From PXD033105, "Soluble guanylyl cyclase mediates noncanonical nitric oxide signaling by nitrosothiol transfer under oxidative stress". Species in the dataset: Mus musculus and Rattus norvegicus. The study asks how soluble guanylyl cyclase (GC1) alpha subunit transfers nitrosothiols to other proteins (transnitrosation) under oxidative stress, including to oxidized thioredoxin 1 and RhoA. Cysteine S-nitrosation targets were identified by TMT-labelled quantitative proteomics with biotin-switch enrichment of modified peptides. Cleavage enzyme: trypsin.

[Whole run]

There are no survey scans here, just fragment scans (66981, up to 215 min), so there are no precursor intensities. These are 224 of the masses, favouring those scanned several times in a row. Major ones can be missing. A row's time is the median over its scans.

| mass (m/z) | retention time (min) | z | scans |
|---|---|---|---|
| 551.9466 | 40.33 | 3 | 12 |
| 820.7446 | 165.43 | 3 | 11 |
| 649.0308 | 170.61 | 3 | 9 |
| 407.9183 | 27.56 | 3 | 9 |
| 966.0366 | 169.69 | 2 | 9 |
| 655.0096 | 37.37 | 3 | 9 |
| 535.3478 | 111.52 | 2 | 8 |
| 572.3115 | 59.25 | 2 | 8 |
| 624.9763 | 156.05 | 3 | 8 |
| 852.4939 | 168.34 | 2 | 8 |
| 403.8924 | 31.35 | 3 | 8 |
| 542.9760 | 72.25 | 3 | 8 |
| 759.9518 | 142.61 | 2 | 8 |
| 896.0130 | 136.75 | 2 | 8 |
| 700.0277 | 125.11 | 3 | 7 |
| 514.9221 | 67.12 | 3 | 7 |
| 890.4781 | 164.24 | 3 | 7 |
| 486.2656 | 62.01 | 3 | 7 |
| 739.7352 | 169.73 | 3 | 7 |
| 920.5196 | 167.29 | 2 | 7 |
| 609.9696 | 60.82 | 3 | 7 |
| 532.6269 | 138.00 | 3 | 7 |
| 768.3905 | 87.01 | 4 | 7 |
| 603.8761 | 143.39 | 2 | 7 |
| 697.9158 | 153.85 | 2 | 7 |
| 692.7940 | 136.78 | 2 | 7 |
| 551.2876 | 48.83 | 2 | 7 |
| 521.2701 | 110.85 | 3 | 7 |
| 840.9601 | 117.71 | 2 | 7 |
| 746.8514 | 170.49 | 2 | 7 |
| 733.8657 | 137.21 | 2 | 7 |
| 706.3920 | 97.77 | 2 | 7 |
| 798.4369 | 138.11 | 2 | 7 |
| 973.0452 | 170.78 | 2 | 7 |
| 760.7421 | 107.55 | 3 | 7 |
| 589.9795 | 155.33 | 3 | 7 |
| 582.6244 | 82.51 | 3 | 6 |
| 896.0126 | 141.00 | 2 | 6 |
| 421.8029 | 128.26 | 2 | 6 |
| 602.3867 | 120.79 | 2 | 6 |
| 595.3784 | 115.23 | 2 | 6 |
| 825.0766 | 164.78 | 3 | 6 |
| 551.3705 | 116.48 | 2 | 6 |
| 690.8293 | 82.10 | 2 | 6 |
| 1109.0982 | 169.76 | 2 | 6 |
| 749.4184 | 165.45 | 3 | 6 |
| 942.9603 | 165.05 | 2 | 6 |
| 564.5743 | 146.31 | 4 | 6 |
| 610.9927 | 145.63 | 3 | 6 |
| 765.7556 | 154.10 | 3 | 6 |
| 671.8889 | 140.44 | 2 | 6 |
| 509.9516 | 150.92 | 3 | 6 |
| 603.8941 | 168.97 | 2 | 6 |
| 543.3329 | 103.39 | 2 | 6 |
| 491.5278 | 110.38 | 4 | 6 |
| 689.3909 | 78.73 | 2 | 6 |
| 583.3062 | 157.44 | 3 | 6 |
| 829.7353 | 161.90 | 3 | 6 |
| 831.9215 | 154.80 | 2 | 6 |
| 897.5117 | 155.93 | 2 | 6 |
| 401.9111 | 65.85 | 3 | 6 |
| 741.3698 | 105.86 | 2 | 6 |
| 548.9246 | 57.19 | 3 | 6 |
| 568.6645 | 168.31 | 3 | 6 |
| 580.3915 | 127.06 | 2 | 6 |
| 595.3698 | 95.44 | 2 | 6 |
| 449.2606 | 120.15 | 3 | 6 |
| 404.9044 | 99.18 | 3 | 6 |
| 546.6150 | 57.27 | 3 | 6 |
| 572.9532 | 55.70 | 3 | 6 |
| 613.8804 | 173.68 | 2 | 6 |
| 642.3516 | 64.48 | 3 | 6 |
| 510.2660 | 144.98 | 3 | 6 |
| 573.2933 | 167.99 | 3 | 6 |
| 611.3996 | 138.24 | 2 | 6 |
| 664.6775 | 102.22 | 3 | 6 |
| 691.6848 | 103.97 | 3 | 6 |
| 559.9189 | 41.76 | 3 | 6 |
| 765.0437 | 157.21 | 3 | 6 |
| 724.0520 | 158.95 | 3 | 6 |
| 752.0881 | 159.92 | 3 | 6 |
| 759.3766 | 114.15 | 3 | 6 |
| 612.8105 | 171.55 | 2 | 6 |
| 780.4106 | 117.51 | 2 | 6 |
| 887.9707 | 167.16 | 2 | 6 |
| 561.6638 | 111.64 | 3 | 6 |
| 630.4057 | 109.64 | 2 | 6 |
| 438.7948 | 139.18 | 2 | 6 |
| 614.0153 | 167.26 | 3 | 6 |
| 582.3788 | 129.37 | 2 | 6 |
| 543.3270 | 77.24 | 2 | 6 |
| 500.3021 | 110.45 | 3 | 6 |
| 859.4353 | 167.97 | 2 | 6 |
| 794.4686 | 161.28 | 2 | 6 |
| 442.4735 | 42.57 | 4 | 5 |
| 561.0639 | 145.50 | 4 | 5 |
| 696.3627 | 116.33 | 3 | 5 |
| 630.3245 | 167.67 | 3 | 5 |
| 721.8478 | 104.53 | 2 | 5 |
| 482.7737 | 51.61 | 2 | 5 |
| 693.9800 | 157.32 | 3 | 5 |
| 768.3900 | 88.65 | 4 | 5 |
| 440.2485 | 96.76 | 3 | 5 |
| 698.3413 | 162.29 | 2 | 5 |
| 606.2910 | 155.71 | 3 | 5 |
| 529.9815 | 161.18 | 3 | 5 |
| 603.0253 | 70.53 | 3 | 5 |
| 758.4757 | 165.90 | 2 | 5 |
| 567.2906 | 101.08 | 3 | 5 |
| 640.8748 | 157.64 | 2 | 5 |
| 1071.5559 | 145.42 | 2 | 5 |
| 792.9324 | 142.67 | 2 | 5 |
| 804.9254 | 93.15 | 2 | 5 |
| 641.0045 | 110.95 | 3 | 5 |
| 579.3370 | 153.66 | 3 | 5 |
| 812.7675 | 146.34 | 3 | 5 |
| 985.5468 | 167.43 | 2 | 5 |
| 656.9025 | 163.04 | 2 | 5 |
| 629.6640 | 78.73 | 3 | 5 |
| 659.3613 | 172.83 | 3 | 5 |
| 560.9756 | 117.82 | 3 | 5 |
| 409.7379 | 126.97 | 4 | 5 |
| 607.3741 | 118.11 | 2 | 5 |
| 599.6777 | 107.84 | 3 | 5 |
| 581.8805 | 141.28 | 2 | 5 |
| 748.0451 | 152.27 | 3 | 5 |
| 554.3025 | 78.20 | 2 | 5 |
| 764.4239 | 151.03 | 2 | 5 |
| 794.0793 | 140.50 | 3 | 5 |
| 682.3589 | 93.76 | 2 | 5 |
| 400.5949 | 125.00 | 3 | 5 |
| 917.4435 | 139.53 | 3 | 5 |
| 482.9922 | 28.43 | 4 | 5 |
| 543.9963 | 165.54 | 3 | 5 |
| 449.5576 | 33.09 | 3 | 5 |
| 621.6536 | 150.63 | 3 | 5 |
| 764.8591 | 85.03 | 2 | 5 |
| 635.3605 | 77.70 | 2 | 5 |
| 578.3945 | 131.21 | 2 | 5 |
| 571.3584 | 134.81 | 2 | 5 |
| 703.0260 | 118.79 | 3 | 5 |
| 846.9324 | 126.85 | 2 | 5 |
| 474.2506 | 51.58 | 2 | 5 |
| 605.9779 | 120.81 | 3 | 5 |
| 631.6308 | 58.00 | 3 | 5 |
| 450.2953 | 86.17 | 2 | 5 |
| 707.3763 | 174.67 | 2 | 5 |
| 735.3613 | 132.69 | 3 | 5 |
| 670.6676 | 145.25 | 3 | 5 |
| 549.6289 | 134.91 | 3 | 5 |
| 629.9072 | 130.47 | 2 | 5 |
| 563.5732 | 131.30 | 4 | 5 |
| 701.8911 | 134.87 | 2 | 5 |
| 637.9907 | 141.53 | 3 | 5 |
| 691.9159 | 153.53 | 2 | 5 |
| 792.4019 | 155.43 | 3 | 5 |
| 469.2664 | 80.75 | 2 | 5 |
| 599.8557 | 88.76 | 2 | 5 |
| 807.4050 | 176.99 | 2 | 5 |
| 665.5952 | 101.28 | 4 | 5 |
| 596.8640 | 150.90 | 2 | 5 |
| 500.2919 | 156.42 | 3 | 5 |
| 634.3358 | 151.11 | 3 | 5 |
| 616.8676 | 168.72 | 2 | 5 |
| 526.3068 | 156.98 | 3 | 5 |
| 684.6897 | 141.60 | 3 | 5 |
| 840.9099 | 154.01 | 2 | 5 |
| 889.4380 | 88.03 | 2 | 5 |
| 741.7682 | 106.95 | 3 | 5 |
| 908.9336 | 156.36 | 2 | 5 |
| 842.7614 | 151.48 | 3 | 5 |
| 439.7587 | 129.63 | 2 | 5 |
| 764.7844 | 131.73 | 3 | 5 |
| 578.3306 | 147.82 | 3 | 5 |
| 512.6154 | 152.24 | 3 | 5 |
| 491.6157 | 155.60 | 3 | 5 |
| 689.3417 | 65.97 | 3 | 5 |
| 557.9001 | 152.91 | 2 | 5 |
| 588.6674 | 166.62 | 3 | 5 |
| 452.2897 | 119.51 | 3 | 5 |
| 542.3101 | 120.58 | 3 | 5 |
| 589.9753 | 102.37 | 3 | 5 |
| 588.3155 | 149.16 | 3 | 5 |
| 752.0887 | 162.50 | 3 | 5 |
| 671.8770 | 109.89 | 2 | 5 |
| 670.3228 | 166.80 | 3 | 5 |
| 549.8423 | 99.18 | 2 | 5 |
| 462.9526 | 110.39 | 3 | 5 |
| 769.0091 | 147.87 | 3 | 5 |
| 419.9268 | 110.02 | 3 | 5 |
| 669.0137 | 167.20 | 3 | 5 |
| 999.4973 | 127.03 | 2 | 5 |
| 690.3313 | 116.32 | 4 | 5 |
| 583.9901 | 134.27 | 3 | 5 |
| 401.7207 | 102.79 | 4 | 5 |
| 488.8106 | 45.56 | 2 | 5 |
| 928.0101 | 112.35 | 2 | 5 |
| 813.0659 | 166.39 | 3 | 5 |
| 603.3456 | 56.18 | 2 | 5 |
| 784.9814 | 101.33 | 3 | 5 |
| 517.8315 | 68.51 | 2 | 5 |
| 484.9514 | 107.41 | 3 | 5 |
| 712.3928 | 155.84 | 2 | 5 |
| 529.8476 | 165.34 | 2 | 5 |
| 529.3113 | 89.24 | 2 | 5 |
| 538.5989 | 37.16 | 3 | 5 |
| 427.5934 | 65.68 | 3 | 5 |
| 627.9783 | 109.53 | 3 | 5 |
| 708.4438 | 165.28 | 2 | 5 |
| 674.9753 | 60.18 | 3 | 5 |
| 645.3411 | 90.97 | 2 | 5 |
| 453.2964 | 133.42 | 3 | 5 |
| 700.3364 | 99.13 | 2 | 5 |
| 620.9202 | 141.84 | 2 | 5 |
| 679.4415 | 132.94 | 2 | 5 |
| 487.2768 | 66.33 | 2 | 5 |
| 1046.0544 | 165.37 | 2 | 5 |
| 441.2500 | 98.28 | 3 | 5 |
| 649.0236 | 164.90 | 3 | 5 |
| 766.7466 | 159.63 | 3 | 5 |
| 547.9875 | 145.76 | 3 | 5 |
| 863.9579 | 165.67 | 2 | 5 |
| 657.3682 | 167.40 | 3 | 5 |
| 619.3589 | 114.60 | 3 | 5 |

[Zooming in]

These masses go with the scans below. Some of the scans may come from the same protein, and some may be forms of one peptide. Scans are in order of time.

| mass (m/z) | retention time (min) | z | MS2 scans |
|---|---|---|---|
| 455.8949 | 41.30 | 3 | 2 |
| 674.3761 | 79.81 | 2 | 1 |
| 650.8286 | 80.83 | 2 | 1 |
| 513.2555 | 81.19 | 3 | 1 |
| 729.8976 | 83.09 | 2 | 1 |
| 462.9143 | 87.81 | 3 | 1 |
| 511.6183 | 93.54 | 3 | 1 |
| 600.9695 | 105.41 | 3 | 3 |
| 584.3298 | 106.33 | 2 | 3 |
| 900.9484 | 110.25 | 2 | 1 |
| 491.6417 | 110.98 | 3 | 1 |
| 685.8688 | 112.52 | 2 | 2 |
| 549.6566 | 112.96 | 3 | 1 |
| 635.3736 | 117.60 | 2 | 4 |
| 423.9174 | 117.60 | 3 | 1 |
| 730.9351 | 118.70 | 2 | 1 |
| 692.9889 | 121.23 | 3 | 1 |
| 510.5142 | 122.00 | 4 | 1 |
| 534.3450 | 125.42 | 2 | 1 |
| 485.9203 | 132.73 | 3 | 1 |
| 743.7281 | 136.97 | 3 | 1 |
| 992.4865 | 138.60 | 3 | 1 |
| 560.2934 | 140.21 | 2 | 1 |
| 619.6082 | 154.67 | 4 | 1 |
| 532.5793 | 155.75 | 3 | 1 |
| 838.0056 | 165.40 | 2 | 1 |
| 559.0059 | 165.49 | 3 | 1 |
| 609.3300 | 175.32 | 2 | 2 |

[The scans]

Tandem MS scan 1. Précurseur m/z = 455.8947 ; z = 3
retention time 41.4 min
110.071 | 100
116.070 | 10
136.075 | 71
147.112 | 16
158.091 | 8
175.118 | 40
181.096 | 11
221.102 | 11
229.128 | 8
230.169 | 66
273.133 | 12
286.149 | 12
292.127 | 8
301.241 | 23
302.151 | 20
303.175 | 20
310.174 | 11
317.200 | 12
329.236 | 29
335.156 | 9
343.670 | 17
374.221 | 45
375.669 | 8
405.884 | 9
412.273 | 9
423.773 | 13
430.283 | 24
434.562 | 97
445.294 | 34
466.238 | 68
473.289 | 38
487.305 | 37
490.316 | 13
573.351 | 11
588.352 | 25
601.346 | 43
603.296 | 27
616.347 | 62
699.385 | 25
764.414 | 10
Top hit: [TMT6plex]-VTGEM[Oxidation]HYQR
Posterior probability: 99%
Could also be: -
Protein: N-acylglucosamine 2-epimerase (Renbp, P51607, Rattus norvegicus)
Ion assignments: 175.118 = y1, 303.175 = y2, 466.238 = y3, 603.296 = y4, 302.151 = y4^2, 375.669 = y5^2, 329.236 = b1, 430.283 = b2, 487.305 = b3, 616.347 = b4, 158.091 = y1-17, 286.149 = y2-17, 343.670 = y5-64^2, 412.273 = b2-18, 699.385 = b5-64, 301.241 = a1, 588.352 = a4, 434.562 = parent-64^3, 292.127 = internal-YQ, 110.071 = imm(H), 136.075 = imm(Y), 230.169 = whole tag

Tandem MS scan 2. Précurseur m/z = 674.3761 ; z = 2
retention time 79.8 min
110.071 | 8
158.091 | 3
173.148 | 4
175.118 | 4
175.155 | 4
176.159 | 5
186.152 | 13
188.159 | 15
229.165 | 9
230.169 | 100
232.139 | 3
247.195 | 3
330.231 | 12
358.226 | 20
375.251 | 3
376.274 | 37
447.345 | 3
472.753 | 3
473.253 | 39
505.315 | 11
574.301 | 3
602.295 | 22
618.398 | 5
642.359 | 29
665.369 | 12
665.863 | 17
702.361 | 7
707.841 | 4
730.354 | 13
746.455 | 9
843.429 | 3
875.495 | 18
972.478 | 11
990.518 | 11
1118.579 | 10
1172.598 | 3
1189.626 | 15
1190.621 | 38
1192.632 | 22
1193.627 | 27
Top hit: [TMT6plex]-QDQELEK[TMT6plex]
Posterior probability: 70%
Could also be: [TMT6plex]-QDEQLEK[TMT6plex], probability 30%
The peaks leave doubt about the order of one residue pair.
Protein: ATP-binding cassette sub-family C member 9 (Abcc9, Q63563, Rattus norvegicus) (or a close relative), if the peptide is right
Ion assignments for the first candidate: 376.274 = y1, 505.315 = y2, 618.398 = y3, 875.495 = y5, 990.518 = y6, 358.226 = b1, 473.253 = b2, 730.354 = b4, 843.429 = b5, 972.478 = b6, 330.231 = a1, 702.361 = a4, 665.369 = parent-18^2, 665.863 = parent-17^2, 230.169 = whole tag

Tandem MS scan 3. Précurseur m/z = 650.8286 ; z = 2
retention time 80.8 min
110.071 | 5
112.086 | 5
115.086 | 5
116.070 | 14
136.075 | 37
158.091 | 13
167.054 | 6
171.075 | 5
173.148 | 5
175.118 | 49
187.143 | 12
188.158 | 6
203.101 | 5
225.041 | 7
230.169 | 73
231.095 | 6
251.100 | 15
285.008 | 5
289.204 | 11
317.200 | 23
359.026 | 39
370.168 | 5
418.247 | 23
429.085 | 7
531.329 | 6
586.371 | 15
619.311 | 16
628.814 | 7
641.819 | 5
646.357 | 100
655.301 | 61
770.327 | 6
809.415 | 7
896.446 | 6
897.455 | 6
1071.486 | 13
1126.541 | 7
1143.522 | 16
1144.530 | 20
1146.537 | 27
Top hit: [TMT6plex]-STLDYSTER
Posterior probability: 99%
Could also be: -
Protein: ATP-binding cassette sub-family C member 9 (Abcc9, Q63563, Rattus norvegicus)
Ion assignments: 175.118 = y1, 655.301 = y5, 770.327 = y6, 317.200 = b1, 418.247 = b2, 531.329 = b3, 646.357 = b4, 809.415 = b5, 896.446 = b6, 1126.541 = b8, 158.091 = y1-17, 289.204 = a1, 641.819 = parent-18^2, 203.101 = internal-TE-28, 231.095 = internal-TE, 251.100 = internal-YS, 112.086 = imm(R-17), 136.075 = imm(Y), 230.169 = whole tag, 897.455 = b6 M+1

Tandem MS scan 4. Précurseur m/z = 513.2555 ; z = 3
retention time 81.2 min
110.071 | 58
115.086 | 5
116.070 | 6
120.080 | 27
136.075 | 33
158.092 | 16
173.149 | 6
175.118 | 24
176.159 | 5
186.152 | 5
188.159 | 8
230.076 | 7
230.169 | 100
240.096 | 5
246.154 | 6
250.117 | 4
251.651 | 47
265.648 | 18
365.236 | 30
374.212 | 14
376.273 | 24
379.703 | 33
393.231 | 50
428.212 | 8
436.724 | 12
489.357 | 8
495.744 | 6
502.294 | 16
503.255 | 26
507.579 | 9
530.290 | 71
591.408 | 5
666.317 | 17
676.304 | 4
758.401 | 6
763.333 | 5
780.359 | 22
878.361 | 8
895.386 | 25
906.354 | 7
Top hit: [TMT6plex]-YHLDNYEQAR
Posterior probability: 99%
Could also be: -
Protein: ATP-binding cassette sub-family C member 9 (Abcc9, Q63563, Rattus norvegicus)
Ion assignments: 175.118 = y1, 246.154 = y2, 374.212 = y3, 503.255 = y4, 666.317 = y5, 780.359 = y6, 895.386 = y7, 393.231 = b1, 530.290 = b2, 265.648 = b2^2, 758.401 = b4, 379.703 = b4^2, 436.724 = b5^2, 158.092 = y1-17, 763.333 = y6-17, 878.361 = y7-17, 428.212 = b5-17^2, 365.236 = a1, 502.294 = a2, 507.579 = parent-17^3, 230.076 = internal-DN, 110.071 = imm(H), 136.075 = imm(Y), 230.169 = whole tag

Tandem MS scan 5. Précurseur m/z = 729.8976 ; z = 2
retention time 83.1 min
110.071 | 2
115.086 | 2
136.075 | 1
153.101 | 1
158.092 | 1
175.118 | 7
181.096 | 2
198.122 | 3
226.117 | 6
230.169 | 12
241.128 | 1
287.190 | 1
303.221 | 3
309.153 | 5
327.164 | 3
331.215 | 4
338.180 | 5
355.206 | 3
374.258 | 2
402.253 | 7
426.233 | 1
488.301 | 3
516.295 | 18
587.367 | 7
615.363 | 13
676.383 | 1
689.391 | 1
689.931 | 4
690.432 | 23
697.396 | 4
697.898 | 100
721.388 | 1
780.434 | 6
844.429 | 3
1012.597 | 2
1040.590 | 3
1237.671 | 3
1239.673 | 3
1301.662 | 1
Top hit: [TMT6plex]-TANVPQTVPM[Oxidation]R
Posterior probability: 99%
Could also be: -
Protein: Transcriptional coactivator YAP1 (Yap1, Q2EJA0, Rattus norvegicus)
Ion assignments: 175.118 = y1, 844.429 = y7, 331.215 = b1, 402.253 = b2, 516.295 = b3, 615.363 = b4, 1040.590 = b8, 158.092 = y1-17, 355.206 = y3-64, 780.434 = y7-64, 303.221 = a1, 374.258 = a2, 488.301 = a3, 587.367 = a4, 1012.597 = a8, 697.898 = parent-64^2, 721.388 = parent-17^2, 309.153 = internal-PQT-18, 327.164 = internal-PQT, 426.233 = internal-VPQT, 230.169 = whole tag

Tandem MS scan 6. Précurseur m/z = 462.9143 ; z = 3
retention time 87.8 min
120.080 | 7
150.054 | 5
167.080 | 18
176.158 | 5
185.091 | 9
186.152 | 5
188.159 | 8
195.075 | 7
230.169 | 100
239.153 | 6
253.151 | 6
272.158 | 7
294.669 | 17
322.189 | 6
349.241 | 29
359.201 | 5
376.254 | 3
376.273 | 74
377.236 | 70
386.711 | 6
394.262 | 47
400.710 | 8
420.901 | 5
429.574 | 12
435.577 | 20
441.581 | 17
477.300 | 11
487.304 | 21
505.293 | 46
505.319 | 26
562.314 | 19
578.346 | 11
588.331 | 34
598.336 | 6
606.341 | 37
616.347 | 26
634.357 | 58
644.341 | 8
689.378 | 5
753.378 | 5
Top hit: [TMT6plex]-FQTM[Oxidation]EEK[TMT6plex]
Posterior probability: 99%
Could also be: -
Protein: Large ribosomal subunit protein uL3 (Rpl3, P21531, Rattus norvegicus)
Ion assignments: 376.273 = y1, 505.319 = y2, 634.357 = y3, 377.236 = b1, 505.293 = b2, 606.341 = b3, 753.378 = b4, 487.304 = y2-18, 616.347 = y3-18, 588.331 = b3-18, 689.378 = b4-64, 349.241 = a1, 477.300 = a2, 578.346 = a3, 441.581 = parent-64^3, 120.080 = imm(F), 230.169 = whole tag

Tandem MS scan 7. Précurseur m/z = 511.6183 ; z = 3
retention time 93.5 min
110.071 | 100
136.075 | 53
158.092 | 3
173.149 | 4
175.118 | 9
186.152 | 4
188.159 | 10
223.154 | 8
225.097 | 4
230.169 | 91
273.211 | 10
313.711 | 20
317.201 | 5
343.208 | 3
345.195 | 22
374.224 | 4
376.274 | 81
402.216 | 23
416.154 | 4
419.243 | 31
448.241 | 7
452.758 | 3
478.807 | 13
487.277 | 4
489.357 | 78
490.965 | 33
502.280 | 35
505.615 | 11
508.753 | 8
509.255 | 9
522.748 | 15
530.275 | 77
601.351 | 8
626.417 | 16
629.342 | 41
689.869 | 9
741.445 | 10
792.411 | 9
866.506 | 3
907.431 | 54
Top hit: [TMT6plex]-DGQVYDHLK[TMT6plex]
Posterior probability: 99%
Could also be: -
Protein: N-acylglucosamine 2-epimerase (Renbp, P51607, Rattus norvegicus)
Ion assignments: 376.274 = y1, 489.357 = y2, 626.417 = y3, 313.711 = y3^2, 741.445 = y4, 452.758 = y5^2, 345.195 = b1, 402.216 = b2, 530.275 = b3, 629.342 = b4, 792.411 = b5, 907.431 = b6, 522.748 = b7^2, 317.201 = a1, 374.224 = a2, 502.280 = a3, 601.351 = a4, 505.615 = parent-18^3, 416.154 = internal-YDH, 110.071 = imm(H), 136.075 = imm(Y), 230.169 = whole tag

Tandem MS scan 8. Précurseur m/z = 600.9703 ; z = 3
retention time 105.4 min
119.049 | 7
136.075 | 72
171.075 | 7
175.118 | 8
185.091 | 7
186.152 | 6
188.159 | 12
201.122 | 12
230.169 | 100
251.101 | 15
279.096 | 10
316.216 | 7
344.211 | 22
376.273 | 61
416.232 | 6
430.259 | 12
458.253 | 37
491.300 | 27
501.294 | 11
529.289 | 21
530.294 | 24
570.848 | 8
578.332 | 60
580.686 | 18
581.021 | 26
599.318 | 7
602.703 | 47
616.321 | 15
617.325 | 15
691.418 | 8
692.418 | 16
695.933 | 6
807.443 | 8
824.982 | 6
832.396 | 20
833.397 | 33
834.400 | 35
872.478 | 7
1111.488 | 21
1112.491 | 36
Top hit: [TMT6plex]-NNASTDYDLSDK[TMT6plex]
Posterior probability: 99%
Could also be: -
Protein: Large ribosomal subunit protein uL3 (Rpl3, P21531, Rattus norvegicus)
Ion assignments: 376.273 = y1, 491.300 = y2, 578.332 = y3, 691.418 = y4, 344.211 = b1, 458.253 = b2, 529.289 = b3, 616.321 = b4, 832.396 = b6, 316.216 = a1, 430.259 = a2, 501.294 = a3, 201.122 = internal-LS, 251.101 = internal-DY-28, 279.096 = internal-DY, 136.075 = imm(Y), 230.169 = whole tag

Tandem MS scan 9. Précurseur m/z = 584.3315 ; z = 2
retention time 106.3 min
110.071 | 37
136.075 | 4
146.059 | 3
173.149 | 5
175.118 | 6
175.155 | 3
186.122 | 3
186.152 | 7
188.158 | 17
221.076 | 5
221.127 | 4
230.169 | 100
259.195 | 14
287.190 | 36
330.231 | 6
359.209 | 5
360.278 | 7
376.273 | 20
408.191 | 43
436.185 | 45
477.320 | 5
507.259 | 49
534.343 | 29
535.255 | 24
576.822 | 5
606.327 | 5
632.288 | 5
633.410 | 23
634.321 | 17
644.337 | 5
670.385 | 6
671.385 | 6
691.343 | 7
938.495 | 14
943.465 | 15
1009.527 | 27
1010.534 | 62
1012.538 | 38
Top hit: [TMT6plex]-GC[Methylthio]VVGTK[TMT6plex]
Posterior probability: 99%
Could also be: -
Protein: Large ribosomal subunit protein uL3 (Rpl3, P21531, Rattus norvegicus)
Ion assignments: 376.273 = y1, 477.320 = y2, 534.343 = y3, 633.410 = y4, 287.190 = b1, 436.185 = b2, 535.255 = b3, 634.321 = b4, 691.343 = b5, 259.195 = a1, 408.191 = a2, 507.259 = a3, 606.327 = a4, 230.169 = whole tag

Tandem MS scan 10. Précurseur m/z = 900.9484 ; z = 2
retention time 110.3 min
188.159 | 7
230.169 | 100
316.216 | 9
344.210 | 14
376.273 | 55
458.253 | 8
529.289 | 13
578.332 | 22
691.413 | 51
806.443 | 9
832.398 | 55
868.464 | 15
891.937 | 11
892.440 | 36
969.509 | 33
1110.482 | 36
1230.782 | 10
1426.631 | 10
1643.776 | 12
Same neutral mass as scan 8, at another charge, but 5 min later. The peaks in common include that scan's b1, b2, b3, b6, y1, y3 and y4.
Top hit: [TMT6plex]-NNASTDYDLSDK[TMT6plex]
Posterior probability: 99%
Could also be: -
Protein: Large ribosomal subunit protein uL3 (Rpl3, P21531, Rattus norvegicus)
Ion assignments: 376.273 = y1, 578.332 = y3, 691.413 = y4, 806.443 = y5, 969.509 = y6, 344.210 = b1, 458.253 = b2, 529.289 = b3, 832.398 = b6, 1110.482 = b8, 316.216 = a1, 891.937 = parent-18^2, 892.440 = parent-17^2, 230.169 = whole tag

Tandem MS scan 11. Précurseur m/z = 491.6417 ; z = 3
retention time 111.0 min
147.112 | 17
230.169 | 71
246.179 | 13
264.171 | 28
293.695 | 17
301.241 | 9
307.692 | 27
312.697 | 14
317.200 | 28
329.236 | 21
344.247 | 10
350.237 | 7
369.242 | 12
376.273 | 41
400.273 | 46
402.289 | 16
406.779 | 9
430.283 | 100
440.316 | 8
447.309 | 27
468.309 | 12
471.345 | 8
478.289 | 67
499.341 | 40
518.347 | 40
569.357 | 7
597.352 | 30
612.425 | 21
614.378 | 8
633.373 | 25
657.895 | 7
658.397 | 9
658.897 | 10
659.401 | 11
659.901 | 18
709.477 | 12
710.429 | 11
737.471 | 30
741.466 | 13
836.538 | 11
Top hit: [TMT6plex]-RVELLDAAK[TMT6plex]
Posterior probability: 99%
Could also be: -
Protein: N-acylglucosamine 2-epimerase (Renbp, P51607, Rattus norvegicus)
Ion assignments: 376.273 = y1, 447.309 = y2, 518.347 = y3, 633.373 = y4, 614.378 = b3, 307.692 = b3^2, 478.289 = b6^2, 430.283 = y2-17, 468.309 = b2-17, 597.352 = b3-17, 710.429 = b4-17, 230.169 = whole tag

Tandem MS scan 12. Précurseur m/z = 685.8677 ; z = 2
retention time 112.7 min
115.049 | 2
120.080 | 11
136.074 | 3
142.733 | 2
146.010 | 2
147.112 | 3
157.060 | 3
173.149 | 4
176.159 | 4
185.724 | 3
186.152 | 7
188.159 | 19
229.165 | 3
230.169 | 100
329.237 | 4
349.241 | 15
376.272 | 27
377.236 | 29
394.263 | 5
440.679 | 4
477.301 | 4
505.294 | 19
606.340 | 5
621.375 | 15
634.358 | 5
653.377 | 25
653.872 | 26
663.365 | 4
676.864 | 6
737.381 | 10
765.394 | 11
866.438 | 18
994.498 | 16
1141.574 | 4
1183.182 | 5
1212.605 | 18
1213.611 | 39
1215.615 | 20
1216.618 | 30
Relative to scan 6, the neutral mass is about 16.00 Da lighter. The peaks in common include that scan's b1, b2, b3, y1 and y3. Moved by the same mass: scan 6's b4 to 737.381.
Top hit: [TMT6plex]-FQTMEEK[TMT6plex]
Posterior probability: 99%
Could also be: -
Protein: Large ribosomal subunit protein uL3 (Rpl3, P21531, Rattus norvegicus)
Ion assignments: 376.272 = y1, 634.358 = y3, 765.394 = y4, 994.498 = y6, 377.236 = b1, 505.294 = b2, 606.340 = b3, 737.381 = b4, 349.241 = a1, 477.301 = a2, 676.864 = parent-18^2, 120.080 = imm(F), 230.169 = whole tag

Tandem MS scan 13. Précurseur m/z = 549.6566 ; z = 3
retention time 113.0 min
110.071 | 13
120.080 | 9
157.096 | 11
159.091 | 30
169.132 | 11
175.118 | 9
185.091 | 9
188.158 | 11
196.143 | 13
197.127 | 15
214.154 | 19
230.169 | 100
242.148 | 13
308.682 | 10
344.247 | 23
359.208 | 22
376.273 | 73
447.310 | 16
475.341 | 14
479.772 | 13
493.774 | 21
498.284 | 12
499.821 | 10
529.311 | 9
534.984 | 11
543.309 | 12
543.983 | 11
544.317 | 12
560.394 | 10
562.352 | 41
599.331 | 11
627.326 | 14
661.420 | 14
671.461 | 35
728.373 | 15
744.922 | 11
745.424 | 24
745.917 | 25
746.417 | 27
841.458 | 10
Top hit: [TMT6plex]-ERETLQVWK[TMT6plex]
Posterior probability: 99%
Could also be: -
Protein: N-acylglucosamine 2-epimerase (Renbp, P51607, Rattus norvegicus)
Ion assignments: 376.273 = y1, 562.352 = y2, 661.420 = y3, 359.208 = b1, 493.774 = b6^2, 543.309 = b7^2, 498.284 = b2-17, 627.326 = b3-17, 728.373 = b4-17, 841.458 = b5-17, 543.983 = parent-17^3, 159.091 = imm(W), 230.169 = whole tag, 544.317 = parent-17^3 M+1

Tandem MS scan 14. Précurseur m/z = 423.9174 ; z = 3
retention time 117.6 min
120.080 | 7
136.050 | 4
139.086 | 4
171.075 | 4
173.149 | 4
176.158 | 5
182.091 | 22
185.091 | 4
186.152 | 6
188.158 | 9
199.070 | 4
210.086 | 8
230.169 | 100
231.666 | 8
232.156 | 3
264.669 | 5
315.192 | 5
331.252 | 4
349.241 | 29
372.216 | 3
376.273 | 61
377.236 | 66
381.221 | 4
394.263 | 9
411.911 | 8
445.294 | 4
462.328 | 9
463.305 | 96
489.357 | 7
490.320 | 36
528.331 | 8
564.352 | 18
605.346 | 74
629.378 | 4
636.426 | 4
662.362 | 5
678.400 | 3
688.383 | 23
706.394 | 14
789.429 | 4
Top hit: [TMT6plex]-FIDTTSK[TMT6plex]
Posterior probability: 99%
Could also be: -
Protein: Large ribosomal subunit protein uL3 (Rpl3, P21531, Rattus norvegicus) (or a close relative)
Ion assignments: 376.273 = y1, 463.305 = y2, 232.156 = y2^2, 564.352 = y3, 377.236 = b1, 490.320 = b2, 605.346 = b3, 706.394 = b4, 445.294 = y2-18, 688.383 = b4-18, 789.429 = b5-18, 349.241 = a1, 462.328 = a2, 678.400 = a4, 120.080 = imm(F), 230.169 = whole tag

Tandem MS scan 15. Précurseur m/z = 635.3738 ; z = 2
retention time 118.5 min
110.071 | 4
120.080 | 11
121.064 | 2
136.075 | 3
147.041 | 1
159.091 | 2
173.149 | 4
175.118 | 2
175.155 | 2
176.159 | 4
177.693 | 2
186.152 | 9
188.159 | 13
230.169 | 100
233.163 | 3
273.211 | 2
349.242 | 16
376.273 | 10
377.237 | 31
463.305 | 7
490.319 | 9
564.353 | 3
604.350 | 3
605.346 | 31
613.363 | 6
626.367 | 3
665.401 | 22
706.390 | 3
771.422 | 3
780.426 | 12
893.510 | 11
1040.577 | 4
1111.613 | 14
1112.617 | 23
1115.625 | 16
The same neutral mass as scan 14, at another charge. Recurring here: that scan's b1, b2, b3, b4, y1, y2 and y3.
Top hit: [TMT6plex]-FIDTTSK[TMT6plex]
Posterior probability: 99%
Could also be: -
Protein: Large ribosomal subunit protein uL3 (Rpl3, P21531, Rattus norvegicus) (or a close relative)
Ion assignments: 376.273 = y1, 463.305 = y2, 564.353 = y3, 665.401 = y4, 780.426 = y5, 893.510 = y6, 377.237 = b1, 490.319 = b2, 605.346 = b3, 706.390 = b4, 349.242 = a1, 626.367 = parent-18^2, 120.080 = imm(F), 230.169 = whole tag

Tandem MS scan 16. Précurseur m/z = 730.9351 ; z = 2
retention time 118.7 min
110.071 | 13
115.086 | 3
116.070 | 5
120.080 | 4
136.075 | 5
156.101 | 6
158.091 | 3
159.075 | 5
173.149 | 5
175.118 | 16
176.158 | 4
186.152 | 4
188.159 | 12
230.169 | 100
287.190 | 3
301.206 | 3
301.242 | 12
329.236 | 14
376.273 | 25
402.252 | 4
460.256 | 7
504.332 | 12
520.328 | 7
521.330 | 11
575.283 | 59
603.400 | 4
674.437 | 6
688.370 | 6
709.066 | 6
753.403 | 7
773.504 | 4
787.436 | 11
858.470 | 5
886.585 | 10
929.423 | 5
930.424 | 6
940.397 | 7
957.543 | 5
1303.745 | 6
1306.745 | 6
Top hit: [TMT6plex]-TEDIVAVQK[TMT6plex]
Posterior probability: 99%
Could also be: -
Protein: Neprilysin (Mme, P07861, Rattus norvegicus)
Ion assignments: 376.273 = y1, 504.332 = y2, 603.400 = y3, 674.437 = y4, 773.504 = y5, 886.585 = y6, 460.256 = b2, 575.283 = b3, 688.370 = b4, 787.436 = b5, 858.470 = b6, 957.543 = b7, 230.169 = whole tag

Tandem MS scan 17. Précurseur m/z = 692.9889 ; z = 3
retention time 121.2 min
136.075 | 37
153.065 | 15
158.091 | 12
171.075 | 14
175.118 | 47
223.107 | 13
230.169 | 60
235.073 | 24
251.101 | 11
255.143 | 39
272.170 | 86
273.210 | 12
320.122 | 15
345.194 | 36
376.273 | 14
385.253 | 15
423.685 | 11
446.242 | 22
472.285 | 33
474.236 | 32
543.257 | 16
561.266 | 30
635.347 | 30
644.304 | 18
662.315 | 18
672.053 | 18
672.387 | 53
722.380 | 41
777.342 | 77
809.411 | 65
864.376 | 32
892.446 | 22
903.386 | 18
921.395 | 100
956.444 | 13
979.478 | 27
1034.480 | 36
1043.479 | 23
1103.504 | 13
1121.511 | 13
Top hit: [TMT6plex]-DESTDSGLSM[Oxidation]SSYSIPR
Posterior probability: 99%
Could also be: -
Protein: Transcriptional coactivator YAP1 (Yap1, Q2EJA0, Rattus norvegicus)
Ion assignments: 175.118 = y1, 272.170 = y2, 385.253 = y3, 472.285 = y4, 635.347 = y5, 722.380 = y6, 809.411 = y7, 956.444 = y8, 1043.479 = y9, 345.194 = b1, 474.236 = b2, 561.266 = b3, 662.315 = b4, 777.342 = b5, 864.376 = b6, 921.395 = b7, 1034.480 = b8, 1121.511 = b9, 158.091 = y1-17, 255.143 = y2-17, 892.446 = y8-64, 979.478 = y9-64, 543.257 = b3-18, 644.304 = b4-18, 903.386 = b7-18, 1103.504 = b9-18, 446.242 = a2, 223.107 = internal-SY-28, 235.073 = internal-SM[Oxidation], 251.101 = internal-SY, 136.075 = imm(Y), 230.169 = whole tag

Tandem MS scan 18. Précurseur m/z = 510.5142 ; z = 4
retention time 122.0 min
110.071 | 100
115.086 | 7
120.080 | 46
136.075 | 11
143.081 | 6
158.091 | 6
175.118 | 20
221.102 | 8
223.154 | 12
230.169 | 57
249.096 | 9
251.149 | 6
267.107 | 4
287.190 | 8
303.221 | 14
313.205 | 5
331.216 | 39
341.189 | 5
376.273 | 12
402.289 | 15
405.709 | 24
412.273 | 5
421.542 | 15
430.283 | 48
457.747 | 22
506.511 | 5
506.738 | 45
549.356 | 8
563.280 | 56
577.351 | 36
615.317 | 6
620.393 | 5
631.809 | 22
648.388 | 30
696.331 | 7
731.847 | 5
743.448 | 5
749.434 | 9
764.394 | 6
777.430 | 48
Top hit: [TMT6plex]-TVFAEHISDEC[Methylthio]K[TMT6plex]R
Posterior probability: 99%
Could also be: -
Protein: Large ribosomal subunit protein uL3 (Rpl3, P21531, Rattus norvegicus)
Ion assignments: 175.118 = y1, 341.189 = y3^2, 405.709 = y4^2, 506.738 = y6^2, 563.280 = y7^2, 631.809 = y8^2, 421.542 = y8^3, 696.331 = y9^2, 731.847 = y10^2, 331.216 = b1, 430.283 = b2, 577.351 = b3, 648.388 = b4, 777.430 = b5, 457.747 = b6^2, 615.317 = b9^2, 158.091 = y1-17, 412.273 = b2-18, 303.221 = a1, 402.289 = a2, 549.356 = a3, 620.393 = a4, 749.434 = a5, 223.154 = internal-HI-28, 249.096 = internal-EH-18, 251.149 = internal-HI, 267.107 = internal-EH, 110.071 = imm(H), 120.080 = imm(F), 230.169 = whole tag

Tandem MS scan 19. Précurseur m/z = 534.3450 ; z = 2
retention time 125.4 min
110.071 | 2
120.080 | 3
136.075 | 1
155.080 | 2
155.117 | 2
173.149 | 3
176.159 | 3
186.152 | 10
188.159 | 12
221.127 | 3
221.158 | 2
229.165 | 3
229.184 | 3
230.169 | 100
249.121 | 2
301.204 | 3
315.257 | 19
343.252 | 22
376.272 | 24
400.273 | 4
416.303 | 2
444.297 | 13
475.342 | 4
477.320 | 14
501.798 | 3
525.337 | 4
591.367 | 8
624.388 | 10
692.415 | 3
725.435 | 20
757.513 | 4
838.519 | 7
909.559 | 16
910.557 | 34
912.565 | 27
Top hit: unknown

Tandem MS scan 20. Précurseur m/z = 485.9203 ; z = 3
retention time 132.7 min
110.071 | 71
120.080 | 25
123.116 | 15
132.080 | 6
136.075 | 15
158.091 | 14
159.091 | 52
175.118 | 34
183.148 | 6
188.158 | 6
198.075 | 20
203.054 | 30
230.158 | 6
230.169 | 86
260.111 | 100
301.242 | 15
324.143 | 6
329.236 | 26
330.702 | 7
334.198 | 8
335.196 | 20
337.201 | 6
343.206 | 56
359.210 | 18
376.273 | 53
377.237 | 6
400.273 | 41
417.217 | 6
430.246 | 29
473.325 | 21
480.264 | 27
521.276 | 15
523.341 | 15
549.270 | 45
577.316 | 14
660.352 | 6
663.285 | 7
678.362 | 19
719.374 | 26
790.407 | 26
Top hit: [TMT6plex]-VAC[Methylthio]IGAWHPAR
Posterior probability: 99%
Could also be: -
Protein: Large ribosomal subunit protein uL3 (Rpl3, P21531, Rattus norvegicus) (or a close relative)
Ion assignments: 175.118 = y1, 343.206 = y3, 480.264 = y4, 329.236 = b1, 400.273 = b2, 549.270 = b3, 719.374 = b5, 790.407 = b6, 158.091 = y1-17, 301.242 = a1, 521.276 = a3, 324.143 = internal-WH, 110.071 = imm(H), 159.091 = imm(W), 230.169 = whole tag
Apparently also in the isolation window: [TMT6plex]-EAFTIMDQNR [z=3] - 417.217 = y3, 430.246 = b2, 577.316 = b3, 663.285 = y5, 678.362 = b4

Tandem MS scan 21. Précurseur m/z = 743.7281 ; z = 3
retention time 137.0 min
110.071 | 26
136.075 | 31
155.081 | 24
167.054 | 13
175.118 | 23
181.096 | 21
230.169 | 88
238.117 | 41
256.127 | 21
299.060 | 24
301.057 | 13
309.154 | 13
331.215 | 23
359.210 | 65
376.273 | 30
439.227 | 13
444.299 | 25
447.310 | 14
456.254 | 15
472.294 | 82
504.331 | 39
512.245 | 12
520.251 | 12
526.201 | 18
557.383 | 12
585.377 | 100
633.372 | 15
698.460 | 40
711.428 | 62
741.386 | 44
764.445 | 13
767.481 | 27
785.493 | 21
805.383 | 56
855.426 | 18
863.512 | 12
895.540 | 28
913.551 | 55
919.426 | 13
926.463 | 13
Top hit: [TMT6plex]-ELLLSQPGTAANPTSPM[Oxidation]TR
Posterior probability: 99%
Could also be: -
Protein: Synaptosomal-associated protein 47 (Snap47, Q6P6S0, Rattus norvegicus)
Ion assignments: 175.118 = y1, 520.251 = y4, 805.383 = y7, 919.426 = y8, 359.210 = b1, 472.294 = b2, 585.377 = b3, 698.460 = b4, 785.493 = b5, 913.551 = b6, 456.254 = y4-64, 741.386 = y7-64, 855.426 = y8-64, 926.463 = y9-64, 767.481 = b5-18, 895.540 = b6-18, 331.215 = a1, 444.299 = a2, 557.383 = a3, 155.081 = internal-PG, 238.117 = internal-PGT-18, 256.127 = internal-PGT, 512.245 = internal-PGTAAN, 230.169 = whole tag

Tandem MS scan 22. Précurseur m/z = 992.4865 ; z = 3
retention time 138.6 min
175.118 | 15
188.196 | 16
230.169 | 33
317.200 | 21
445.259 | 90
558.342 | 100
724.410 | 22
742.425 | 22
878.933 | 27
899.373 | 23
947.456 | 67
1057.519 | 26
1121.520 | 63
Top hit: [TMT6plex]-SQLPSLEQDGGTQNAVSSPGM[Oxidation]TQELR
Posterior probability: 90%
Could also be: -
Protein: Transcriptional coactivator YAP1 (Yap1, Q2EJA0, Rattus norvegicus)
Ion assignments: 175.118 = y1, 947.456 = y8, 1121.520 = y10, 317.200 = b1, 445.259 = b2, 558.342 = b3, 742.425 = b5, 1057.519 = y10-64, 724.410 = b5-18, 230.169 = whole tag

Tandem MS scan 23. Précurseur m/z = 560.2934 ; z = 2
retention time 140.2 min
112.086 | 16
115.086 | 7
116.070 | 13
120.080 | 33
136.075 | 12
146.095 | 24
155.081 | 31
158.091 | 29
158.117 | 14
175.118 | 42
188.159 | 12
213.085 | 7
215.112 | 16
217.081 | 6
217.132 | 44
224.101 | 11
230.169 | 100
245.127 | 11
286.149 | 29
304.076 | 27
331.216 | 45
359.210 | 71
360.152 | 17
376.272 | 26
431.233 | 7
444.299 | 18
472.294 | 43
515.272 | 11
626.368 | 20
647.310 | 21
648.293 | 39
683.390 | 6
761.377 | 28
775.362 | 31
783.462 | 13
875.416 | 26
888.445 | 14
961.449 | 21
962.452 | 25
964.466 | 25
Top hit: [TMT6plex]-ELPGC[Methylthio]LGR
Posterior probability: 99%
Could also be: -
Protein: N-acylglucosamine 2-epimerase (Renbp, P51607, Rattus norvegicus)
Ion assignments: 175.118 = y1, 648.293 = y6, 761.377 = y7, 359.210 = b1, 472.294 = b2, 626.368 = b4, 775.362 = b5, 888.445 = b6, 158.091 = y1-17, 215.112 = y2-17, 331.216 = a1, 444.299 = a2, 304.076 = internal-PGC[Methylthio], 112.086 = imm(R-17), 230.169 = whole tag

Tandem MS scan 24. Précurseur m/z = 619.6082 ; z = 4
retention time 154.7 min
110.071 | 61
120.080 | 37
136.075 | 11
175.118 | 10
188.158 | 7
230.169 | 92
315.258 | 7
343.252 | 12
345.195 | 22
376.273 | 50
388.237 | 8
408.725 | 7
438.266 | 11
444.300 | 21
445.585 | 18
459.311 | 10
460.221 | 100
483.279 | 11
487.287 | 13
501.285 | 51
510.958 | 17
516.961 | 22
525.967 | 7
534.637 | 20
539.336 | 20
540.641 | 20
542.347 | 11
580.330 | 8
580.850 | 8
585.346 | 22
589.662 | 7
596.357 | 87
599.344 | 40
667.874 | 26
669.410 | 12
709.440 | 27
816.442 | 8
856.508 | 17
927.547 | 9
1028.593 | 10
Top hit: [TMT6plex]-DDPSK[TMT6plex]PVHLTAFLGYK[TMT6plex]
Posterior probability: 99%
Could also be: -
Protein: Large ribosomal subunit protein uL3 (Rpl3, P21531, Rattus norvegicus)
Ion assignments: 376.273 = y1, 539.336 = y2, 596.357 = y3, 709.440 = y4, 856.508 = y5, 927.547 = y6, 1028.593 = y7, 345.195 = b1, 460.221 = b2, 501.285 = b5^2, 599.344 = b7^2, 667.874 = b8^2, 445.585 = b8^3, 483.279 = b9^3, 516.961 = b10^3, 540.641 = b11^3, 589.662 = b12^3, 542.347 = internal-PSK[TMT6plex], 110.071 = imm(H), 120.080 = imm(F), 136.075 = imm(Y), 230.169 = whole tag

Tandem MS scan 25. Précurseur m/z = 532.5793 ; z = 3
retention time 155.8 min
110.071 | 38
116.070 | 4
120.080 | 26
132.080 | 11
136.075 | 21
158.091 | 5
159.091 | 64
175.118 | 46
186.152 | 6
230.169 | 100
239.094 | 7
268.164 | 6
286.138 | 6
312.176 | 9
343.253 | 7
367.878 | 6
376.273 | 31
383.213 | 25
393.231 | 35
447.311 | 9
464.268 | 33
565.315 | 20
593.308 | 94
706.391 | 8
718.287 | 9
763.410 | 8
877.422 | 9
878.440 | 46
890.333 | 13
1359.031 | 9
Top hit: [TMT6plex]-YAELGDWC[Methylthio]AHR
Posterior probability: 99%
Could also be: -
Protein: N-acylglucosamine 2-epimerase (Renbp, P51607, Rattus norvegicus)
Ion assignments: 175.118 = y1, 312.176 = y2, 383.213 = y3, 718.287 = y5, 890.333 = y7, 393.231 = b1, 464.268 = b2, 593.308 = b3, 706.391 = b4, 763.410 = b5, 878.440 = b6, 158.091 = y1-17, 565.315 = a3, 286.138 = internal-LGD, 110.071 = imm(H), 136.075 = imm(Y), 159.091 = imm(W), 230.169 = whole tag

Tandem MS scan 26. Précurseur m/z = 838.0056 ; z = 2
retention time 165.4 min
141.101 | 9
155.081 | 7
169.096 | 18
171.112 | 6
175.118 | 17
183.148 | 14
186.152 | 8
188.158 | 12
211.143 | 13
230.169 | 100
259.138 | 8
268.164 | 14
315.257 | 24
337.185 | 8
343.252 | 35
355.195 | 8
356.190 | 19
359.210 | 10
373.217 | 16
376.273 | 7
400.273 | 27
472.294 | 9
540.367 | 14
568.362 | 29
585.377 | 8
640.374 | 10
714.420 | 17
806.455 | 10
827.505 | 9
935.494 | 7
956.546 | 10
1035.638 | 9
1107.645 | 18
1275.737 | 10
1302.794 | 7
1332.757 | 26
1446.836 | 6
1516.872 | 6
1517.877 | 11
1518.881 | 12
Top hit: [TMT6plex]-LGPAPLGSLPAVPTR
Posterior probability: 99%
Could also be: -
Protein: N-acylglucosamine 2-epimerase (Renbp, P51607, Rattus norvegicus)
Ion assignments: 175.118 = y1, 373.217 = y3, 640.374 = y6, 1107.645 = y11, 1275.737 = y13, 1332.757 = y14, 343.252 = b1, 400.273 = b2, 568.362 = b4, 1035.638 = b9, 1302.794 = b12, 259.138 = y2-17, 356.190 = y3-17, 315.257 = a1, 540.367 = a4, 141.101 = internal-PA-28, 155.081 = internal-GP, 169.096 = internal-PA, 171.112 = internal-LG, 183.148 = internal-PL-28, 211.143 = internal-PL, 268.164 = internal-PLG, 355.195 = internal-PLGS, 230.169 = whole tag

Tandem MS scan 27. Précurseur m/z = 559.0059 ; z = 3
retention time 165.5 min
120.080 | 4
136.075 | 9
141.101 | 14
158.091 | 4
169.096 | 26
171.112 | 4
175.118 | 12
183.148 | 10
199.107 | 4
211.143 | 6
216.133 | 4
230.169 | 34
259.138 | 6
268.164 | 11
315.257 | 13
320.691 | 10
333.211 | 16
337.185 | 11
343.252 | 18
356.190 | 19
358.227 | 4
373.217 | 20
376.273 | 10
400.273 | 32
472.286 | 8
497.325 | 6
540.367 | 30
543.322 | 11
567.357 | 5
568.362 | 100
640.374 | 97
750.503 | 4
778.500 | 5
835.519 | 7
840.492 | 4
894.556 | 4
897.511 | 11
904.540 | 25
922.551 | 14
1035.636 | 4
The same neutral mass as scan 26, in a different charge state and at about the same time. Shared peaks include scan 26's b1, b2, b4, b9, y1, y3 and y6.
Top hit: [TMT6plex]-LGPAPLGSLPAVPTR
Posterior probability: 99%
Could also be: -
Protein: N-acylglucosamine 2-epimerase (Renbp, P51607, Rattus norvegicus)
Ion assignments: 175.118 = y1, 373.217 = y3, 472.286 = y4, 543.322 = y5, 640.374 = y6, 320.691 = y6^2, 840.492 = y8, 897.511 = y9, 343.252 = b1, 400.273 = b2, 497.325 = b3, 568.362 = b4, 778.500 = b6, 835.519 = b7, 922.551 = b8, 1035.636 = b9, 158.091 = y1-17, 259.138 = y2-17, 356.190 = y3-17, 904.540 = b8-18, 315.257 = a1, 540.367 = a4, 750.503 = a6, 894.556 = a8, 141.101 = internal-PA-28, 169.096 = internal-PA, 171.112 = internal-LG, 183.148 = internal-PL-28, 199.107 = internal-PT, 211.143 = internal-PL, 268.164 = internal-PLG, 230.169 = whole tag

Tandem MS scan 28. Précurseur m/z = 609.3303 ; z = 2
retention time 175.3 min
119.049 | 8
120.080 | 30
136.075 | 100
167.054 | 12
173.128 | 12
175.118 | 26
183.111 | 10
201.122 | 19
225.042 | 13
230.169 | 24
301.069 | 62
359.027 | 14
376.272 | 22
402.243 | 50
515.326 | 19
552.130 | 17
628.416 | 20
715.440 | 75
Top hit: none found

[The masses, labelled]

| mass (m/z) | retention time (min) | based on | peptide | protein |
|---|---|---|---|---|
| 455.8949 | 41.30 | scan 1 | [TMT6plex]-VTGEM[Oxidation]HYQR | Renbp |
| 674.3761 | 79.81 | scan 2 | [TMT6plex]-QDQELEK[TMT6plex] (uncertain) | Abcc9 (or a close relative), if the peptide is right |
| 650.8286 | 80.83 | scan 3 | [TMT6plex]-STLDYSTER | Abcc9 |
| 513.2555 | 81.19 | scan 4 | [TMT6plex]-YHLDNYEQAR | Abcc9 |
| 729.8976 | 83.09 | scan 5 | [TMT6plex]-TANVPQTVPM[Oxidation]R | Yap1 |
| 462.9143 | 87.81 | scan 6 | [TMT6plex]-FQTM[Oxidation]EEK[TMT6plex] | Rpl3 |
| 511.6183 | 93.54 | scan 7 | [TMT6plex]-DGQVYDHLK[TMT6plex] | Renbp |
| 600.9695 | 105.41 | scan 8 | [TMT6plex]-NNASTDYDLSDK[TMT6plex] | Rpl3 |
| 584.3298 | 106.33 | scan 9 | [TMT6plex]-GC[Methylthio]VVGTK[TMT6plex] | Rpl3 |
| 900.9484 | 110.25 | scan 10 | [TMT6plex]-NNASTDYDLSDK[TMT6plex] | Rpl3 |
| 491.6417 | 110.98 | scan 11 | [TMT6plex]-RVELLDAAK[TMT6plex] | Renbp |
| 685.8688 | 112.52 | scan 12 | [TMT6plex]-FQTMEEK[TMT6plex] | Rpl3 |
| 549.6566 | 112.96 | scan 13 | [TMT6plex]-ERETLQVWK[TMT6plex] | Renbp |
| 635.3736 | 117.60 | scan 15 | [TMT6plex]-FIDTTSK[TMT6plex] | Rpl3 (or a close relative) |
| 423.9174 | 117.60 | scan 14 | [TMT6plex]-FIDTTSK[TMT6plex] | Rpl3 (or a close relative) |
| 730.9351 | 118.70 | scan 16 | [TMT6plex]-TEDIVAVQK[TMT6plex] | Mme |
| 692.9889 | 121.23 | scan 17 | [TMT6plex]-DESTDSGLSM[Oxidation]SSYSIPR | Yap1 |
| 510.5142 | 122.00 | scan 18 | [TMT6plex]-TVFAEHISDEC[Methylthio]K[TMT6plex]R | Rpl3 |
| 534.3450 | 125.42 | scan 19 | unknown | - |
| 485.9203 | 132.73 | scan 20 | [TMT6plex]-VAC[Methylthio]IGAWHPAR | Rpl3 (or a close relative) |
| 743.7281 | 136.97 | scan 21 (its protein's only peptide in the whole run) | [TMT6plex]-ELLLSQPGTAANPTSPM[Oxidation]TR | Snap47 (rests on one peptide) |
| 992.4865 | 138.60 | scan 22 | [TMT6plex]-SQLPSLEQDGGTQNAVSSPGM[Oxidation]TQELR | Yap1 |
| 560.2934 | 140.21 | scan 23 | [TMT6plex]-ELPGC[Methylthio]LGR | Renbp |
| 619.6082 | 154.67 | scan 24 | [TMT6plex]-DDPSK[TMT6plex]PVHLTAFLGYK[TMT6plex] | Rpl3 |
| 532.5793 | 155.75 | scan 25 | [TMT6plex]-YAELGDWC[Methylthio]AHR | Renbp |
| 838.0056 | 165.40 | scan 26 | [TMT6plex]-LGPAPLGSLPAVPTR | Renbp |
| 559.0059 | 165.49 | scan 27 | [TMT6plex]-LGPAPLGSLPAVPTR | Renbp |
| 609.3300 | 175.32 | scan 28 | unknown | - |

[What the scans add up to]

- Scans 1, 7, 11, 13, 23, 25, 26 and 27: 7 peptides of N-acylglucosamine 2-epimerase (Renbp, P51607, Rattus norvegicus). These scans cover residues 4-12, 45-53, 77-85, 137-145, 203-213, 235-242 and 401-415 of its 419 residues.
- Scans 3 and 4: 2 peptides of ATP-binding cassette sub-family C member 9 (Abcc9, Q63563, Rattus norvegicus). These scans cover residues 480-488 and 647-656 of its 1545 residues. Scan 2 may belong here too.
- Scans 5, 17 and 22: 3 peptides of Transcriptional coactivator YAP1 (Yap1, Q2EJA0, Rattus norvegicus). These scans cover residues 62-72, 316-341 and 361-377 of its 469 residues.
- Scans 6, 8, 9, 10, 12, 14, 15, 18, 20 and 24: 7 peptides of Large ribosomal subunit protein uL3 (Rpl3, P21531, Rattus norvegicus). These scans cover residues 35-50, 104-116, 251-261, 301-312, 335-341, 367-373 and 379-385 of its 403 residues. 2 of the peptides could also come from a close relative.